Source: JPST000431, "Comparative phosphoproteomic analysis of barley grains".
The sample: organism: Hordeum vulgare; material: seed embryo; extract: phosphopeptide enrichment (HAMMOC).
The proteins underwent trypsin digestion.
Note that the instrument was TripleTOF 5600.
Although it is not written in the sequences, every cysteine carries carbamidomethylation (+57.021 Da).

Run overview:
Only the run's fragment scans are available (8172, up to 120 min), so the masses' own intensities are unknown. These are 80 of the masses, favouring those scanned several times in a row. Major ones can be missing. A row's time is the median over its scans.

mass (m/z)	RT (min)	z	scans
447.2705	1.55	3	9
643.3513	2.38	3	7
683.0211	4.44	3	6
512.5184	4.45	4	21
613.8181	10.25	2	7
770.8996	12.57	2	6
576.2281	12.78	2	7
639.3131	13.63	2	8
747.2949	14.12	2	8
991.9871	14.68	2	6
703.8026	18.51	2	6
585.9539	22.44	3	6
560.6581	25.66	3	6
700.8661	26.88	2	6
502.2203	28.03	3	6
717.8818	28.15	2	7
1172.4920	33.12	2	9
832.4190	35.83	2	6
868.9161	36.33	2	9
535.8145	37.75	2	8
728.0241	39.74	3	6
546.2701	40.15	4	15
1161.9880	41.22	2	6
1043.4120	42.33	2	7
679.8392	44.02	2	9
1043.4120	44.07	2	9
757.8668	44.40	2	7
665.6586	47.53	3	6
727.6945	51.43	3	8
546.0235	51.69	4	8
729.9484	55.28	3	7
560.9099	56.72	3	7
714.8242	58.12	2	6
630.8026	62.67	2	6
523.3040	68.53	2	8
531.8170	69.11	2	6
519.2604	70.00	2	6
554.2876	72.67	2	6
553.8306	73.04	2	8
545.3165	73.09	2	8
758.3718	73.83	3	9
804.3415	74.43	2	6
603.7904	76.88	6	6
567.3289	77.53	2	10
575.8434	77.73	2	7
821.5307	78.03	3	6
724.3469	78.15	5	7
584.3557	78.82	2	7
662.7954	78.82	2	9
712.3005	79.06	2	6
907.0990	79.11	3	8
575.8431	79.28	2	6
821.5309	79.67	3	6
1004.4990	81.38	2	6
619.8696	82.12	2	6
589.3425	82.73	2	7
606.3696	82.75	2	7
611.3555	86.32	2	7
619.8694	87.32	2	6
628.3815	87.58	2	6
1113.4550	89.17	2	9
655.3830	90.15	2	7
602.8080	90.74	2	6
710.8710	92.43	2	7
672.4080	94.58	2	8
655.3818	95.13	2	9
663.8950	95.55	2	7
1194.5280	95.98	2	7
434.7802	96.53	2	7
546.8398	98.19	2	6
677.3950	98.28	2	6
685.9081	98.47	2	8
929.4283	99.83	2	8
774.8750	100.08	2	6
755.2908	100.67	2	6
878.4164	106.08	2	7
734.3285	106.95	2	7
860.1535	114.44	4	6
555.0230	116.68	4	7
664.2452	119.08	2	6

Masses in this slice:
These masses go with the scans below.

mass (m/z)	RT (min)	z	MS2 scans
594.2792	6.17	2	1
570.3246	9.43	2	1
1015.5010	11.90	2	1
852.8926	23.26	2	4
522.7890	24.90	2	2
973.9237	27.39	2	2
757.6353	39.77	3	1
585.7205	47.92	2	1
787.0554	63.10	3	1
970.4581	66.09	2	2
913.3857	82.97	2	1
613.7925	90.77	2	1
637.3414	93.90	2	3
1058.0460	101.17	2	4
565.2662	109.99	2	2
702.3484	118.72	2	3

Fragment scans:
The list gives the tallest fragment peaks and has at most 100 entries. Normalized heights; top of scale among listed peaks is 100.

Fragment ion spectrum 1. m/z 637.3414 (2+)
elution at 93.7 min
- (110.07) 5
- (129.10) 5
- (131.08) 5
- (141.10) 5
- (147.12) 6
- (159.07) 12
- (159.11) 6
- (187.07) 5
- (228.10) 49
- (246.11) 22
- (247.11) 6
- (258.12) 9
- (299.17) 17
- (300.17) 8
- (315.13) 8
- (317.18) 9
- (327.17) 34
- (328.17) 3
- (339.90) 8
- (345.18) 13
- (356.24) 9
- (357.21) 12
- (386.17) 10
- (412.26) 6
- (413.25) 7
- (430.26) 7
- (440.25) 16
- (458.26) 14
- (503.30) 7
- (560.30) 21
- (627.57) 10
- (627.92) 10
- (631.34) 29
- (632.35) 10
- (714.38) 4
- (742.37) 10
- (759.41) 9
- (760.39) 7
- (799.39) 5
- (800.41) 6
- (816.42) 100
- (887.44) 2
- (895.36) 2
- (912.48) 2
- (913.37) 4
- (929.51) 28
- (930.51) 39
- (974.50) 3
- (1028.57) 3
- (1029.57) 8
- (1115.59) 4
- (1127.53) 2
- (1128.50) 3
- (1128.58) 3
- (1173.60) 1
Annotation: y5 560.30 | y6 +A 631.34 | y7 +Q 759.41 | y8 +G 816.42 | y9 +L 929.51 | y10 +V 1028.57 | y11 +S 1115.59 | b2 +TG 159.07 | b3 +S 246.11 | b4 +V 345.18 | b5 +L 458.26 | b8 +GQA 714.38 | y1-H2O 129.10 | y3-NH3 357.21 | y7-NH3 742.37 | y8-NH3 799.39 | y9-NH3 912.48 | b3-H2O 228.10 | b4-H2O 327.17 | b5-H2O 440.25 | a2 131.08 | a4 317.18 | a5 430.26 | int(GE) 187.07 | int(GEQ) 315.13 | int(QAGE) 386.17
Likeliest peptide: TGSVLGQAGEQVK (secure, 99%)

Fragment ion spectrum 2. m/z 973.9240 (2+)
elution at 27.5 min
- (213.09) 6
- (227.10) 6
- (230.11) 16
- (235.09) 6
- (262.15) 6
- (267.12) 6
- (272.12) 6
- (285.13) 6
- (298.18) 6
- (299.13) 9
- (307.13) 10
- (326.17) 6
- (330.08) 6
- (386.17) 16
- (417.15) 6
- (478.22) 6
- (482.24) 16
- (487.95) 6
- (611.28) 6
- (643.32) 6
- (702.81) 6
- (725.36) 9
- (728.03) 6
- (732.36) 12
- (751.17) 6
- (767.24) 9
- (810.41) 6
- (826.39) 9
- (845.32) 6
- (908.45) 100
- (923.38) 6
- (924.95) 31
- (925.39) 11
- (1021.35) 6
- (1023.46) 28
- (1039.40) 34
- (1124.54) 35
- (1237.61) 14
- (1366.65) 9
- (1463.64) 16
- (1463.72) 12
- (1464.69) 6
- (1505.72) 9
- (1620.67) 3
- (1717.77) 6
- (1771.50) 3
Annotation: y2 +SR 262.15 | y4 +GY 482.24 | y5 +E 611.28 | y8 +PSI 908.45 | y9 +D 1023.46 | y10 +T 1124.54 | y11 +L 1237.61 | y12 +E 1366.65 | y13 +P 1463.72 | y13^2 732.36 | y16^2 +QSS(ph) 923.38 | b9 1039.40 | b2-NH3 213.09 | b3-H2O 299.13 | b4-H3PO4 386.17 | b7-H3PO4 725.36 | b8-H3PO4 826.39 | prec-H3PO4^2 924.95 | int(PSI) 298.18
Likeliest peptide: TQSS(ph)PELTDPSIEGYSR (uncertain, 50%) / TQS(ph)SPELTDPSIEGYSR (outside chance, 25%) / T(ph)QSSPELTDPSIEGYSR (outside chance, 20%)
These differ only in where the modification sits.

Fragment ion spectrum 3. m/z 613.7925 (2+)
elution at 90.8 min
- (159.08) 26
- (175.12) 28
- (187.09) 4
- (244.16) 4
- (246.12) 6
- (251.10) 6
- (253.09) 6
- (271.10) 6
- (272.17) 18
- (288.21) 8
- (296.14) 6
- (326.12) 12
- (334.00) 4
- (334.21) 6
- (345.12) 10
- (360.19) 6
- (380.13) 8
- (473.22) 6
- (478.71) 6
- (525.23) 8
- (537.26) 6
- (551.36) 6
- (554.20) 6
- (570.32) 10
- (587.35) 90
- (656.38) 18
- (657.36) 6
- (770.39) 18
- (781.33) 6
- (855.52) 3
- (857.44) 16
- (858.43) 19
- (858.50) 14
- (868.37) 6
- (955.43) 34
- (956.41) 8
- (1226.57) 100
Annotation: y2 +LR 288.21 | y5 +PTT 587.35 | y8 +SNS(ph) 955.43 | b3 +TGI 272.17 | y5-NH3 570.32 | y6-H3PO4 656.38 | y8-H3PO4 857.44 | prec 1226.57
Likeliest peptide: TGISNS(ph)PTTLR (probable, 90%)

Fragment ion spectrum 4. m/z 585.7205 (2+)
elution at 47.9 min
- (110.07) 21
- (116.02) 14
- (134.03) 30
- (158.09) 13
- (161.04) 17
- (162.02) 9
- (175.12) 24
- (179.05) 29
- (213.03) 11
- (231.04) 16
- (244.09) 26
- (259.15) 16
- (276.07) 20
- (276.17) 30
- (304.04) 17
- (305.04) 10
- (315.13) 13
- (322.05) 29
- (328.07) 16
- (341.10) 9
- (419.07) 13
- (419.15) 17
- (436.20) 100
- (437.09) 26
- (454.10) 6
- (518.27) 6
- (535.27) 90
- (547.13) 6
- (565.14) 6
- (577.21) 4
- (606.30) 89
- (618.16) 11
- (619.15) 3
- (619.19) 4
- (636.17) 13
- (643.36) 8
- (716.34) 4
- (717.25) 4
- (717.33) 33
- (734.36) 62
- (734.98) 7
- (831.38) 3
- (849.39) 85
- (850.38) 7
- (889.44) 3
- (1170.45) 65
Annotation: no ion series assigned
Likeliest peptide: no confident match

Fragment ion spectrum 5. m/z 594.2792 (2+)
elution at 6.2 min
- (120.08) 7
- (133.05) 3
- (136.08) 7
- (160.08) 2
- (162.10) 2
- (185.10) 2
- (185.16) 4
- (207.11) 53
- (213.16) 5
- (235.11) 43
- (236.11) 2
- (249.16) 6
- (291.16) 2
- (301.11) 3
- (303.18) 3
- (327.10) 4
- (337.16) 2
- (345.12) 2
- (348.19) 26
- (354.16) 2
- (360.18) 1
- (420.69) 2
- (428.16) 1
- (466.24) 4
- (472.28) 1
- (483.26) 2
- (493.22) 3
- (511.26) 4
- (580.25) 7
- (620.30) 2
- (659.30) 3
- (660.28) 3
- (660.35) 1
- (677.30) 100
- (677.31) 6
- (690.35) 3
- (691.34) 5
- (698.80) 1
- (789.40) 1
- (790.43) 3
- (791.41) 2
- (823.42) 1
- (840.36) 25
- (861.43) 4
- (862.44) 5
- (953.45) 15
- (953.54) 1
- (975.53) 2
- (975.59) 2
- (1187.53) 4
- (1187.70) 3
Annotation: y4 493.22 | y5 +S 580.25 | y6 +P 677.31 | y7 +Y 840.36 | y7^2 420.69 | y8 +L 953.45 | b2 +SF 235.11 | b3 +L 348.19 | b4 +Y 511.26 | y6-H2O 659.30 | y6-NH3 660.28 | a2 207.11 | int(PSC) 345.12 | imm. F 120.08 | imm. Y 136.08
Likeliest peptide: SFLYPSCTGR (secure, 99%)

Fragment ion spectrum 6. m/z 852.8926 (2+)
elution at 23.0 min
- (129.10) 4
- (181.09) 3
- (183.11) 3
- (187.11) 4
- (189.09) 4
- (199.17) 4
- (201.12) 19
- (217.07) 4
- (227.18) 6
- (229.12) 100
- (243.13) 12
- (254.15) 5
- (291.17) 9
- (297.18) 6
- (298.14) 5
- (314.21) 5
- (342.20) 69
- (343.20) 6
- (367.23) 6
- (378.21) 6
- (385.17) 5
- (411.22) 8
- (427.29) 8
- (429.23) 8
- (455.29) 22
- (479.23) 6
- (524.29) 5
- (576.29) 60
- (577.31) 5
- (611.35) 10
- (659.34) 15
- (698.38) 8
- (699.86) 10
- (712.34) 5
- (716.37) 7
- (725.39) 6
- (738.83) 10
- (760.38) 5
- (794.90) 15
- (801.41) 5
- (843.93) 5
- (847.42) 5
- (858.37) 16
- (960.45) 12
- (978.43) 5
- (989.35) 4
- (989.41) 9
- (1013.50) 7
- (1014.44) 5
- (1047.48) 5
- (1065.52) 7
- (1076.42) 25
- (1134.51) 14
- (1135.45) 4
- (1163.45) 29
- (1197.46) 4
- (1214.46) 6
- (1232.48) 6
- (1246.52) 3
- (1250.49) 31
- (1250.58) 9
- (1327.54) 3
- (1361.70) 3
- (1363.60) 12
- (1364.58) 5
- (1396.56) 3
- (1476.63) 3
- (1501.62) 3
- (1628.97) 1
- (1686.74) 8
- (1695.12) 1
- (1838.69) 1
Annotation: y3 +SGK 291.17 | y6 +PTS 576.29 | y8 +TT(ph) 858.37 | y9 +M 989.41 | y10 +S 1076.42 | y11 +S 1163.45 | y12 +S 1250.49 | y13 +L 1363.60 | y14^2 +L 738.83 | b2 +VE 229.12 | b3 +L 342.20 | b4 +L 455.29 | b7 +SSS 716.37 | b8 +M 847.42 | b14 1501.62 | y1-H2O 129.10 | y2-NH3 187.11 | y7-H3PO4 659.34 | y8-H3PO4 760.38 | y12-H2O 1232.48 | b6-H2O 611.35 | b7-H2O 698.38 | a2 201.12 | a3 314.21 | int(TS) 189.09
Likeliest peptide: VELLSSSMTT(ph)PTSSGK (probable, 95%)

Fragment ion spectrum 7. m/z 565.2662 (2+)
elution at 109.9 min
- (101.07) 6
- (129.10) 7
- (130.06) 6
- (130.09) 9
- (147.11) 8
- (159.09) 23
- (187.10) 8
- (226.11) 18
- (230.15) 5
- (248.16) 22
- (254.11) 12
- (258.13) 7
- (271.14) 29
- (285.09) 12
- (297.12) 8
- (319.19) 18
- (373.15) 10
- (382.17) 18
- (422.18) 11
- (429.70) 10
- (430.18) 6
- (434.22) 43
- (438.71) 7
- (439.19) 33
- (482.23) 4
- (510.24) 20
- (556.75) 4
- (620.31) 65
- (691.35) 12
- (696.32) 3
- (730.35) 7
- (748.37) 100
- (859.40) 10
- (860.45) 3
Annotation: y1 +K 147.11 | y2 +T 248.16 | y3 +A 319.19 | y4 +D 434.22 | y5 +W 620.31 | y6 +A 691.35 | y7 +G 748.37 | y8^2 +Q 438.71 | b3 +(pyro)-QAA 254.11 | b4 +Q 382.17 | b5 +G 439.19 | b6 +A 510.24 | b7 +W 696.32 | y1-H2O 129.10 | y1-NH3 130.09 | y7-H2O 730.35 | y8-NH3 859.40 | y8-H2O^2 429.70 | a6 482.23 | prec-NH3^2 556.75 | int(AAQ) 271.14 | imm. Q 101.07 | imm. W 159.09
Likeliest peptide: (pyro)-QAAQGAWDATK (secure, 99%)

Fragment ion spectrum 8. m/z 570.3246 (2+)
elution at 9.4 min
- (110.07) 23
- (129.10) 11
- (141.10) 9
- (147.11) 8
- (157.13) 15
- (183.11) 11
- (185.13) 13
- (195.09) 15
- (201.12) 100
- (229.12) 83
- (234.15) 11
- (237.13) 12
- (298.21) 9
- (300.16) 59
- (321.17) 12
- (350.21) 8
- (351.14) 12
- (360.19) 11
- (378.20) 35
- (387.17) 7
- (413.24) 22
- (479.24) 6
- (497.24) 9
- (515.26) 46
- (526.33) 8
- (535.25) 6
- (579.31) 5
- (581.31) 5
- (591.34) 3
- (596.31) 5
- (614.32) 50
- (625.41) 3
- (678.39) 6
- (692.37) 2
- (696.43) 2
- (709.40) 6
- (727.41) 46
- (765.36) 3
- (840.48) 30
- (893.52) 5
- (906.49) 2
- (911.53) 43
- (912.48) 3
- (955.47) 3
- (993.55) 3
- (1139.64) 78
Annotation: y1 +K 147.11 | y2 +S 234.15 | y3 +S 321.17 | y4 +G 378.20 | y5 +H 515.26 | y6 +V 614.32 | y7 +L 727.41 | y8 +L 840.48 | y9 +A 911.53 | b2 +DL 229.12 | b3 +A 300.16 | b4 +L 413.24 | b5 +L 526.33 | b9 906.49 | b10 +S 993.55 | y1-H2O 129.10 | y4-H2O 360.19 | y5-H2O 497.24 | y6-H2O 596.31 | y7-H2O 709.40 | y9-H2O 893.52 | a2 201.12 | prec 1139.64 | int(LA-CO) 157.13 | int(LA) 185.13 | int(HG) 195.09 | int(VH) 237.13 | int(LAL) 298.21 | imm. H 110.07
Likeliest peptide: DLALLVHGSSK (secure, 99%)

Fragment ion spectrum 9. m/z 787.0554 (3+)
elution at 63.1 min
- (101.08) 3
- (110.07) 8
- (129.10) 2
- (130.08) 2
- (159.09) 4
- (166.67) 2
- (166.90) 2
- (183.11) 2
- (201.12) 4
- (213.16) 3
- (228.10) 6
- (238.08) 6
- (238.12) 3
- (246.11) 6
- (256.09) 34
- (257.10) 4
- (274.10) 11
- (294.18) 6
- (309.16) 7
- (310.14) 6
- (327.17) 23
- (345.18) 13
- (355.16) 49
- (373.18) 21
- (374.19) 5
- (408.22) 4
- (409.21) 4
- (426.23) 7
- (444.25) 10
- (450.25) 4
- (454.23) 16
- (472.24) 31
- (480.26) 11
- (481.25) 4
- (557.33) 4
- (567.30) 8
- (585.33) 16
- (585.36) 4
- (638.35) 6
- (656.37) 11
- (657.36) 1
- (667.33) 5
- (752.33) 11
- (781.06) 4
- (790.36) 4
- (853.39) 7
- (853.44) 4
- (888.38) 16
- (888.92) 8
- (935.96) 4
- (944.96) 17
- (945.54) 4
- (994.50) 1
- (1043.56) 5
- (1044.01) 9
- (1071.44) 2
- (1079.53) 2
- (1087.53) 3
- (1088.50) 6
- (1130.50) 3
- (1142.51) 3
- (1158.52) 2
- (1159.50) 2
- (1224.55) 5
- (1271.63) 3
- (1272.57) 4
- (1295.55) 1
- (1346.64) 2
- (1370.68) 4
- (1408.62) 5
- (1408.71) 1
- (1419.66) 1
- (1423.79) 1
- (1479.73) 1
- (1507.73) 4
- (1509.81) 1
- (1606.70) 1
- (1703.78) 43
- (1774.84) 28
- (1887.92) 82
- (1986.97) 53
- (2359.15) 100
Annotation: y2 +FK 294.18 | y3 +W 480.26 | y4^2 +H 309.16 | y13 1703.78 | y14 +A 1774.84 | y15 +L 1887.92 | y16 +V 1986.97 | b3 +N(deam)GT 274.10 | b4 +V 373.18 | b5 +V 472.24 | b6 +L 585.33 | b7 +A 656.37 | y1-NH3 130.08 | y15-NH3^2 935.96 | b3-H2O 256.09 | b4-H2O 355.16 | b5-H2O 454.23 | b7-H2O 638.35 | a3 246.11 | a4 345.18 | a5 444.25 | a6 557.33 | prec-H2O^3 781.06 | prec 2359.15 | int(TV) 201.12 | int(VL) 213.16 | imm. H 110.07 | imm. W 159.09
Likeliest peptide: N(deam)GTVVLAPSNPRDEYQHWFK (probable, 90%)

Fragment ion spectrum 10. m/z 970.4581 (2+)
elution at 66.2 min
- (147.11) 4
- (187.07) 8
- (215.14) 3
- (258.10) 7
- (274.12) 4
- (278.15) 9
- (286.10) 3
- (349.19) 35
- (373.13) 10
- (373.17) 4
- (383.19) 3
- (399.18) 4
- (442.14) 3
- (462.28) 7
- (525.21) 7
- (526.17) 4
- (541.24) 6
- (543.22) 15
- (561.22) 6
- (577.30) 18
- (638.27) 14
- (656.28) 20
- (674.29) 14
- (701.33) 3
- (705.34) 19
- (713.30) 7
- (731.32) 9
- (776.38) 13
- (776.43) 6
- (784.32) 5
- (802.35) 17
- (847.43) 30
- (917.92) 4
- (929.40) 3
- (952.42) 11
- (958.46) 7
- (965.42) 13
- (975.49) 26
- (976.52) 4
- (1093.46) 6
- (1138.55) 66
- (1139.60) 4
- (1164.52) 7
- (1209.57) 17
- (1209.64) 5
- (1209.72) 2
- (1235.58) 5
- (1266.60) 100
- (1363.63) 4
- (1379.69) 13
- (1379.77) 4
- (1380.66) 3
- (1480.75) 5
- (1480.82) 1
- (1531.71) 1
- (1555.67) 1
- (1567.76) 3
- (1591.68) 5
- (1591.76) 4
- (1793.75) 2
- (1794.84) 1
Annotation: y1 +K 147.11 | y2 +M 278.15 | y3 +A 349.19 | y4 +I 462.28 | y5 +D 577.30 | y8 +AAQ 847.43 | y9 +Q 975.49 | y10 +Y 1138.55 | y11 +A 1209.57 | y12 +G 1266.60 | y13 +L 1379.69 | y14 +T 1480.75 | y15 +S 1567.76 | b2 +DA 187.07 | b3 +A 258.10 | b4 +D 373.13 | b6 +ST 561.22 | b7 +L 674.29 | b8 +G 731.32 | b9 +A 802.35 | b10 +Y 965.42 | b11 +Q 1093.46 | b12 +A 1164.52 | b14 +AQ 1363.63 | y9-NH3 958.46 | b7-H2O 656.28
Likeliest peptide: DAADSTLGAYQAAQDIAMK (secure, 99%)

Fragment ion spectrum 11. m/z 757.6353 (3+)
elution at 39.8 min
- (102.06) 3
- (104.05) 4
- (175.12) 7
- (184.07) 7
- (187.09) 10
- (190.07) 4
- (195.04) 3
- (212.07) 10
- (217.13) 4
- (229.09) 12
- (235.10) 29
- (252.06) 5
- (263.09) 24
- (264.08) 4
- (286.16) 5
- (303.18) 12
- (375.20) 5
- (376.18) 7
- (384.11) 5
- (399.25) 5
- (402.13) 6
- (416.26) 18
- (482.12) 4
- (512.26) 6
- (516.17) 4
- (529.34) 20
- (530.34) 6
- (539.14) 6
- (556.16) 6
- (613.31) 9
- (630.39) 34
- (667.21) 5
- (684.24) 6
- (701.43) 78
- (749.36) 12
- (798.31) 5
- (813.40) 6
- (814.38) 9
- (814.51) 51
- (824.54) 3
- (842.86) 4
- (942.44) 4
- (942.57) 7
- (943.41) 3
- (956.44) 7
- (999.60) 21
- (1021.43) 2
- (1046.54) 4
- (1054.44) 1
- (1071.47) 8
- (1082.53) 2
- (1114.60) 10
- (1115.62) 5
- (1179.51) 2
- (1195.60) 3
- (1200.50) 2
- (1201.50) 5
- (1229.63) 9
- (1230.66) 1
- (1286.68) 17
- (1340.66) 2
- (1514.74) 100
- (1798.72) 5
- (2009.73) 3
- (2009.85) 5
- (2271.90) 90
Annotation: y1 +R 175.12 | y3 +AE 375.20 | y4 +H 512.26 | y5 +T 613.31 | y7 +AE 813.40 | y8 +E 942.44 | y9 +E 1071.47 | y10 +E 1200.50 | b2 +MM 263.09 | b3 +L 376.18 | y9-NH3 1054.44 | y18-H3PO4^2 1021.43 | b16-H3PO4 1798.72 | a2 235.10 | imm. M 104.05
Likeliest peptide: MMLNS(ph)DGELEEEAETHAER (secure, 99%)
Likely interfering peptide: NNGDDGQIATLLQR, 2+, precursor 757.88. Ions: b2 229.09 | y2 303.18 | y3 416.26 | b5 516.17 | y4 529.34 | y9 999.60 | y12 1286.68

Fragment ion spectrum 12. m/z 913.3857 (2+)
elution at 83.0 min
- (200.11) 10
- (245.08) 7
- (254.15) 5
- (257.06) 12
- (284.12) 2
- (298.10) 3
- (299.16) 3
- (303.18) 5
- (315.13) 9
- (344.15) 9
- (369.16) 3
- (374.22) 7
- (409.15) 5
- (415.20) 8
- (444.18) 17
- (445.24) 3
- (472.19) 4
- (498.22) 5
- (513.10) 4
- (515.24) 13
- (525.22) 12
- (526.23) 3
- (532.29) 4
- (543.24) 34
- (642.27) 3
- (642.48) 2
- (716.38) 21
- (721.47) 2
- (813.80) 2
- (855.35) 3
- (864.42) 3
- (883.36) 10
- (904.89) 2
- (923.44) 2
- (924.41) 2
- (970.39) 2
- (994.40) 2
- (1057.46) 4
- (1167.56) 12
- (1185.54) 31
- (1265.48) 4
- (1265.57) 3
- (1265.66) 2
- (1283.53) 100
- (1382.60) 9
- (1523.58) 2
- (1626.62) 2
Annotation: y3 +AGR 303.18 | y4 +A 374.22 | y5 +A 445.24 | y6 +S 532.29 | y8 +PS 716.38 | y9 +S(ph) 883.36 | y10 +S 970.39 | y13 +PES 1283.53 | y13^2 642.27 | y14 +V 1382.60 | b2 +AQ 200.11 | b3 +D 315.13 | b4 +E 444.18 | b5 +V 543.24 | b15 1523.58 | y13-H3PO4 1185.54 | b3-NH3 298.10 | b5-NH3 526.23 | prec-NH3^2 904.89 | int(DE) 245.08
Likeliest peptide: AQDEVPESSS(ph)PSSAAAGR (probable, 90%)

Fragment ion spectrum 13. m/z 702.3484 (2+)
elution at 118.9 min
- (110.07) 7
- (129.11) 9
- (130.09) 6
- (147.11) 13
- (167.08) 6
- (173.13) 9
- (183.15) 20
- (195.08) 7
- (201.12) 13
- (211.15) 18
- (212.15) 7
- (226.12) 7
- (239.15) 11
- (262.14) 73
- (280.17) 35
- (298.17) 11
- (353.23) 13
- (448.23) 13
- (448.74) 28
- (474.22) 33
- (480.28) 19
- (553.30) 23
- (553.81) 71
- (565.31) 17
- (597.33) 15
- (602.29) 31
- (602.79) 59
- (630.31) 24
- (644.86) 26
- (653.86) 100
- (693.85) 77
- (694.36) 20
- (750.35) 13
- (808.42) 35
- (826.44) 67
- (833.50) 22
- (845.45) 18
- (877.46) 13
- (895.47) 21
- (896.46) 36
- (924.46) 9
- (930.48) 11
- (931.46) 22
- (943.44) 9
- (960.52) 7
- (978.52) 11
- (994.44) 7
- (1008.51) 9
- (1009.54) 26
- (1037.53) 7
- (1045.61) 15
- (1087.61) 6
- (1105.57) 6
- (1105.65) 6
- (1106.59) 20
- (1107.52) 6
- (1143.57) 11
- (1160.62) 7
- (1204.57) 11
Annotation: y2 +DK 262.14 | y4 +PD 474.22 | y5 +R 630.31 | y7 +PV 826.44 | y10^2 +PLS(ph) 602.29 | b2 +LS 201.12 | b3 +P 298.17 | b8 930.48 | y1-NH3 130.09 | y7-H2O 808.42 | y8-H3PO4 895.47 | y8-H3PO4^2 448.23 | y10-H3PO4^2 553.30 | b3-H2O 280.17 | b5-H3PO4 480.28 | b9-H2O 1009.54 | a2 173.13 | prec-NH3^2 693.85 | int(PL-CO) 183.15 | int(PL) 211.15 | int(PVRPD) 565.31
Likeliest peptide: LSPLS(ph)PVRPDDK (secure, 99%)

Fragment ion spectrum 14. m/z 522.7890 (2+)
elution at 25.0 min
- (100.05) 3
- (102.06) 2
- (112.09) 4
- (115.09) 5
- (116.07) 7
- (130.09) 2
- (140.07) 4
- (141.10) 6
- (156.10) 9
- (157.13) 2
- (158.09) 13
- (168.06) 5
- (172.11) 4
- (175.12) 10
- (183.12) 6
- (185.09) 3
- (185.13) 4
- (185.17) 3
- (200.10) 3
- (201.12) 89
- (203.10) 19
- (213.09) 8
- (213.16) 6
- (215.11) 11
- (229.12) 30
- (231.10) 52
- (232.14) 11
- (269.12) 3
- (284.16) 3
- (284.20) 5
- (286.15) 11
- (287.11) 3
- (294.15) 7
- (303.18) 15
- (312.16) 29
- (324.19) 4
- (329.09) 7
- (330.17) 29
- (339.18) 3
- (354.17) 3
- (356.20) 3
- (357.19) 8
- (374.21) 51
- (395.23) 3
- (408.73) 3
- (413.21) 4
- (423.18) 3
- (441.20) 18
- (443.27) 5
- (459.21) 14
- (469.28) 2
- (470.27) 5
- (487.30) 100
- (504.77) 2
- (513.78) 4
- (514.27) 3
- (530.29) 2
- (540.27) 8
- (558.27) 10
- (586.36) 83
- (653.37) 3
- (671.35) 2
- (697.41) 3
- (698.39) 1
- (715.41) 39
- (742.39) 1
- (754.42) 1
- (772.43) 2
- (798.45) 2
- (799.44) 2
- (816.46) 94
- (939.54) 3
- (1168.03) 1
Annotation: y1 +R 175.12 | y2 +G 232.14 | y3 +A 303.18 | y4 +A 374.21 | y5 +I 487.30 | y6 +V 586.36 | y7 +E 715.41 | y8 +T 816.46 | y8^2 408.73 | b2 +DI 229.12 | b3 +T 330.17 | b4 +E 459.21 | b5 +V 558.27 | b6 +I 671.35 | b7 +A 742.39 | y1-NH3 158.09 | y2-NH3 215.11 | y3-NH3 286.15 | y4-NH3 357.19 | y5-NH3 470.27 | y7-H2O 697.41 | y7-NH3 698.39 | y8-H2O 798.45 | y8-NH3 799.44 | b3-H2O 312.16 | b4-H2O 441.20 | b5-H2O 540.27 | a2 201.12 | prec-H2O^2 513.78 | prec-NH3^2 514.27 | int(IA-CO) 157.13 | int(IA) 185.13 | int(VI-CO) 185.17 | int(AAG) 200.10 | int(TE-CO) 203.10 | int(TE-H2O) 213.09 | int(VI) 213.16 | int(TE) 231.10 | int(VIA) 284.20 | imm. R-NH3 112.09
Likeliest peptide: DITEVIAAGR (secure, 99%)

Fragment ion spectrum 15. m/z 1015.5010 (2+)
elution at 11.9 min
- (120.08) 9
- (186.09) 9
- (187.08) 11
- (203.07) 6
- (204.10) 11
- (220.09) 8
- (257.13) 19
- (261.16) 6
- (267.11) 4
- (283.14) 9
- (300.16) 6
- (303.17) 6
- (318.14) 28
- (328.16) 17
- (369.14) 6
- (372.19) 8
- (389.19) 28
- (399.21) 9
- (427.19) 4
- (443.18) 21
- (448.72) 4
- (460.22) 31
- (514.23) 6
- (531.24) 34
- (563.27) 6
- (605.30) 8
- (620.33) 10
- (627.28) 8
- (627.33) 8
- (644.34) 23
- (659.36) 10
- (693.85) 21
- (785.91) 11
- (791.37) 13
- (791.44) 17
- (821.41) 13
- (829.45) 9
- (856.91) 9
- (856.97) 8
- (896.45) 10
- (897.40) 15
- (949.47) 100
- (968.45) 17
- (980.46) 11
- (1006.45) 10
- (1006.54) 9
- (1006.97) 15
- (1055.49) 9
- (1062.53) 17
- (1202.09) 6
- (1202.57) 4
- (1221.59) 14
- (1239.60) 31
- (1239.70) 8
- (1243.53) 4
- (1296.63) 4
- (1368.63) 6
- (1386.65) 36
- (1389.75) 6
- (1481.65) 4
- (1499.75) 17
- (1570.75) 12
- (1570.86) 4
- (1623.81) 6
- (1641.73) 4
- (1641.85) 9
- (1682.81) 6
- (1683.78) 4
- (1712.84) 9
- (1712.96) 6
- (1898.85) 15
Annotation: y2 +AN 204.10 | y3 +N 318.14 | y4 +A 389.19 | y5 +A 460.22 | y6 +A 531.24 | y7 +L 644.34 | y18 1682.81 | b9 897.40 | b10 +A 968.45 | b11 +S 1055.49 | b13 +AL 1239.60 | b14 +F 1386.65 | b15 +L 1499.75 | b17 +AA 1641.85 | b18 +A 1712.84 | y2-H2O 186.09 | y5-NH3 443.18 | y6-NH3 514.23 | b13-H2O 1221.59 | b17-H2O 1623.81 | prec-NH3^2 1006.97 | int(LF) 261.16 | imm. F 120.08
Likeliest peptide: ALYGGTGNYASALFLAAANAN (secure, 99%)

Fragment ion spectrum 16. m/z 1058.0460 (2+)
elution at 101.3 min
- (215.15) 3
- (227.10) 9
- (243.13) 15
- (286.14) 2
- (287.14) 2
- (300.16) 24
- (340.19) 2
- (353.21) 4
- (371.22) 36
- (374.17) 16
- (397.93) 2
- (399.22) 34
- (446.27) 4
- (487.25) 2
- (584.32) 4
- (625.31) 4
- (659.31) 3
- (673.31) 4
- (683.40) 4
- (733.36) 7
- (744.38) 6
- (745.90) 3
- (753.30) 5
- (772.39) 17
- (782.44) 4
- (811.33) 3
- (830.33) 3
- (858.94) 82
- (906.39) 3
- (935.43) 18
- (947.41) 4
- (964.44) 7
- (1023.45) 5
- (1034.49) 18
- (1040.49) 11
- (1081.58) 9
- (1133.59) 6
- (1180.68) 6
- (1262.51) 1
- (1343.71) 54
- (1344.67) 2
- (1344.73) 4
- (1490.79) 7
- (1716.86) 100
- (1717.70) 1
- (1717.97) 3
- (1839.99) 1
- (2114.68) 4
Annotation: y4 446.27 | y7 +SAE 733.36 | y9 +SD 935.43 | y10 +V 1034.49 | y11 +V 1133.59 | y13 +PL 1343.71 | y14 +F 1490.79 | y14^2 745.90 | y16 +PE 1716.86 | y16^2 858.94 | b2 +IE 243.13 | b3 +G 300.16 | b4 +V 399.22 | b6 +PE 625.31 | b7 +F 772.39 | b10 +PLV 1081.58 | b11 +V 1180.68 | y3-H2O 371.22 | int(PE) 227.10 | int(EGV) 286.14 | int(PEF) 374.17 | int(EFPL) 487.25
Likeliest peptide: IEGVPEFPLVVSDSAEGIEK (secure, 99%)

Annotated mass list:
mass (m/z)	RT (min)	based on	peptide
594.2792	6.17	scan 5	SFLYPSCTGR
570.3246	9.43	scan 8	DLALLVHGSSK
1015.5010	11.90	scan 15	ALYGGTGNYASALFLAAANAN
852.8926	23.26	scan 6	VELLSSSMTT(ph)PTSSGK
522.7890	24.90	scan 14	DITEVIAAGR
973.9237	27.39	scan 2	TQSS(ph)PELTDPSIEGYSR (site uncertain)
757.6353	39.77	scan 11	MMLNS(ph)DGELEEEAETHAER
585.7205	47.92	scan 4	not assigned
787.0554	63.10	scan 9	N(deam)GTVVLAPSNPRDEYQHWFK
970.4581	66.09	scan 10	DAADSTLGAYQAAQDIAMK
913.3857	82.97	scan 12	AQDEVPESSS(ph)PSSAAAGR
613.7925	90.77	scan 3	TGISNS(ph)PTTLR
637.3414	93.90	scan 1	TGSVLGQAGEQVK
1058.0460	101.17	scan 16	IEGVPEFPLVVSDSAEGIEK
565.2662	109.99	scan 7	(pyro)-QAAQGAWDATK
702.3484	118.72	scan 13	LSPLS(ph)PVRPDDK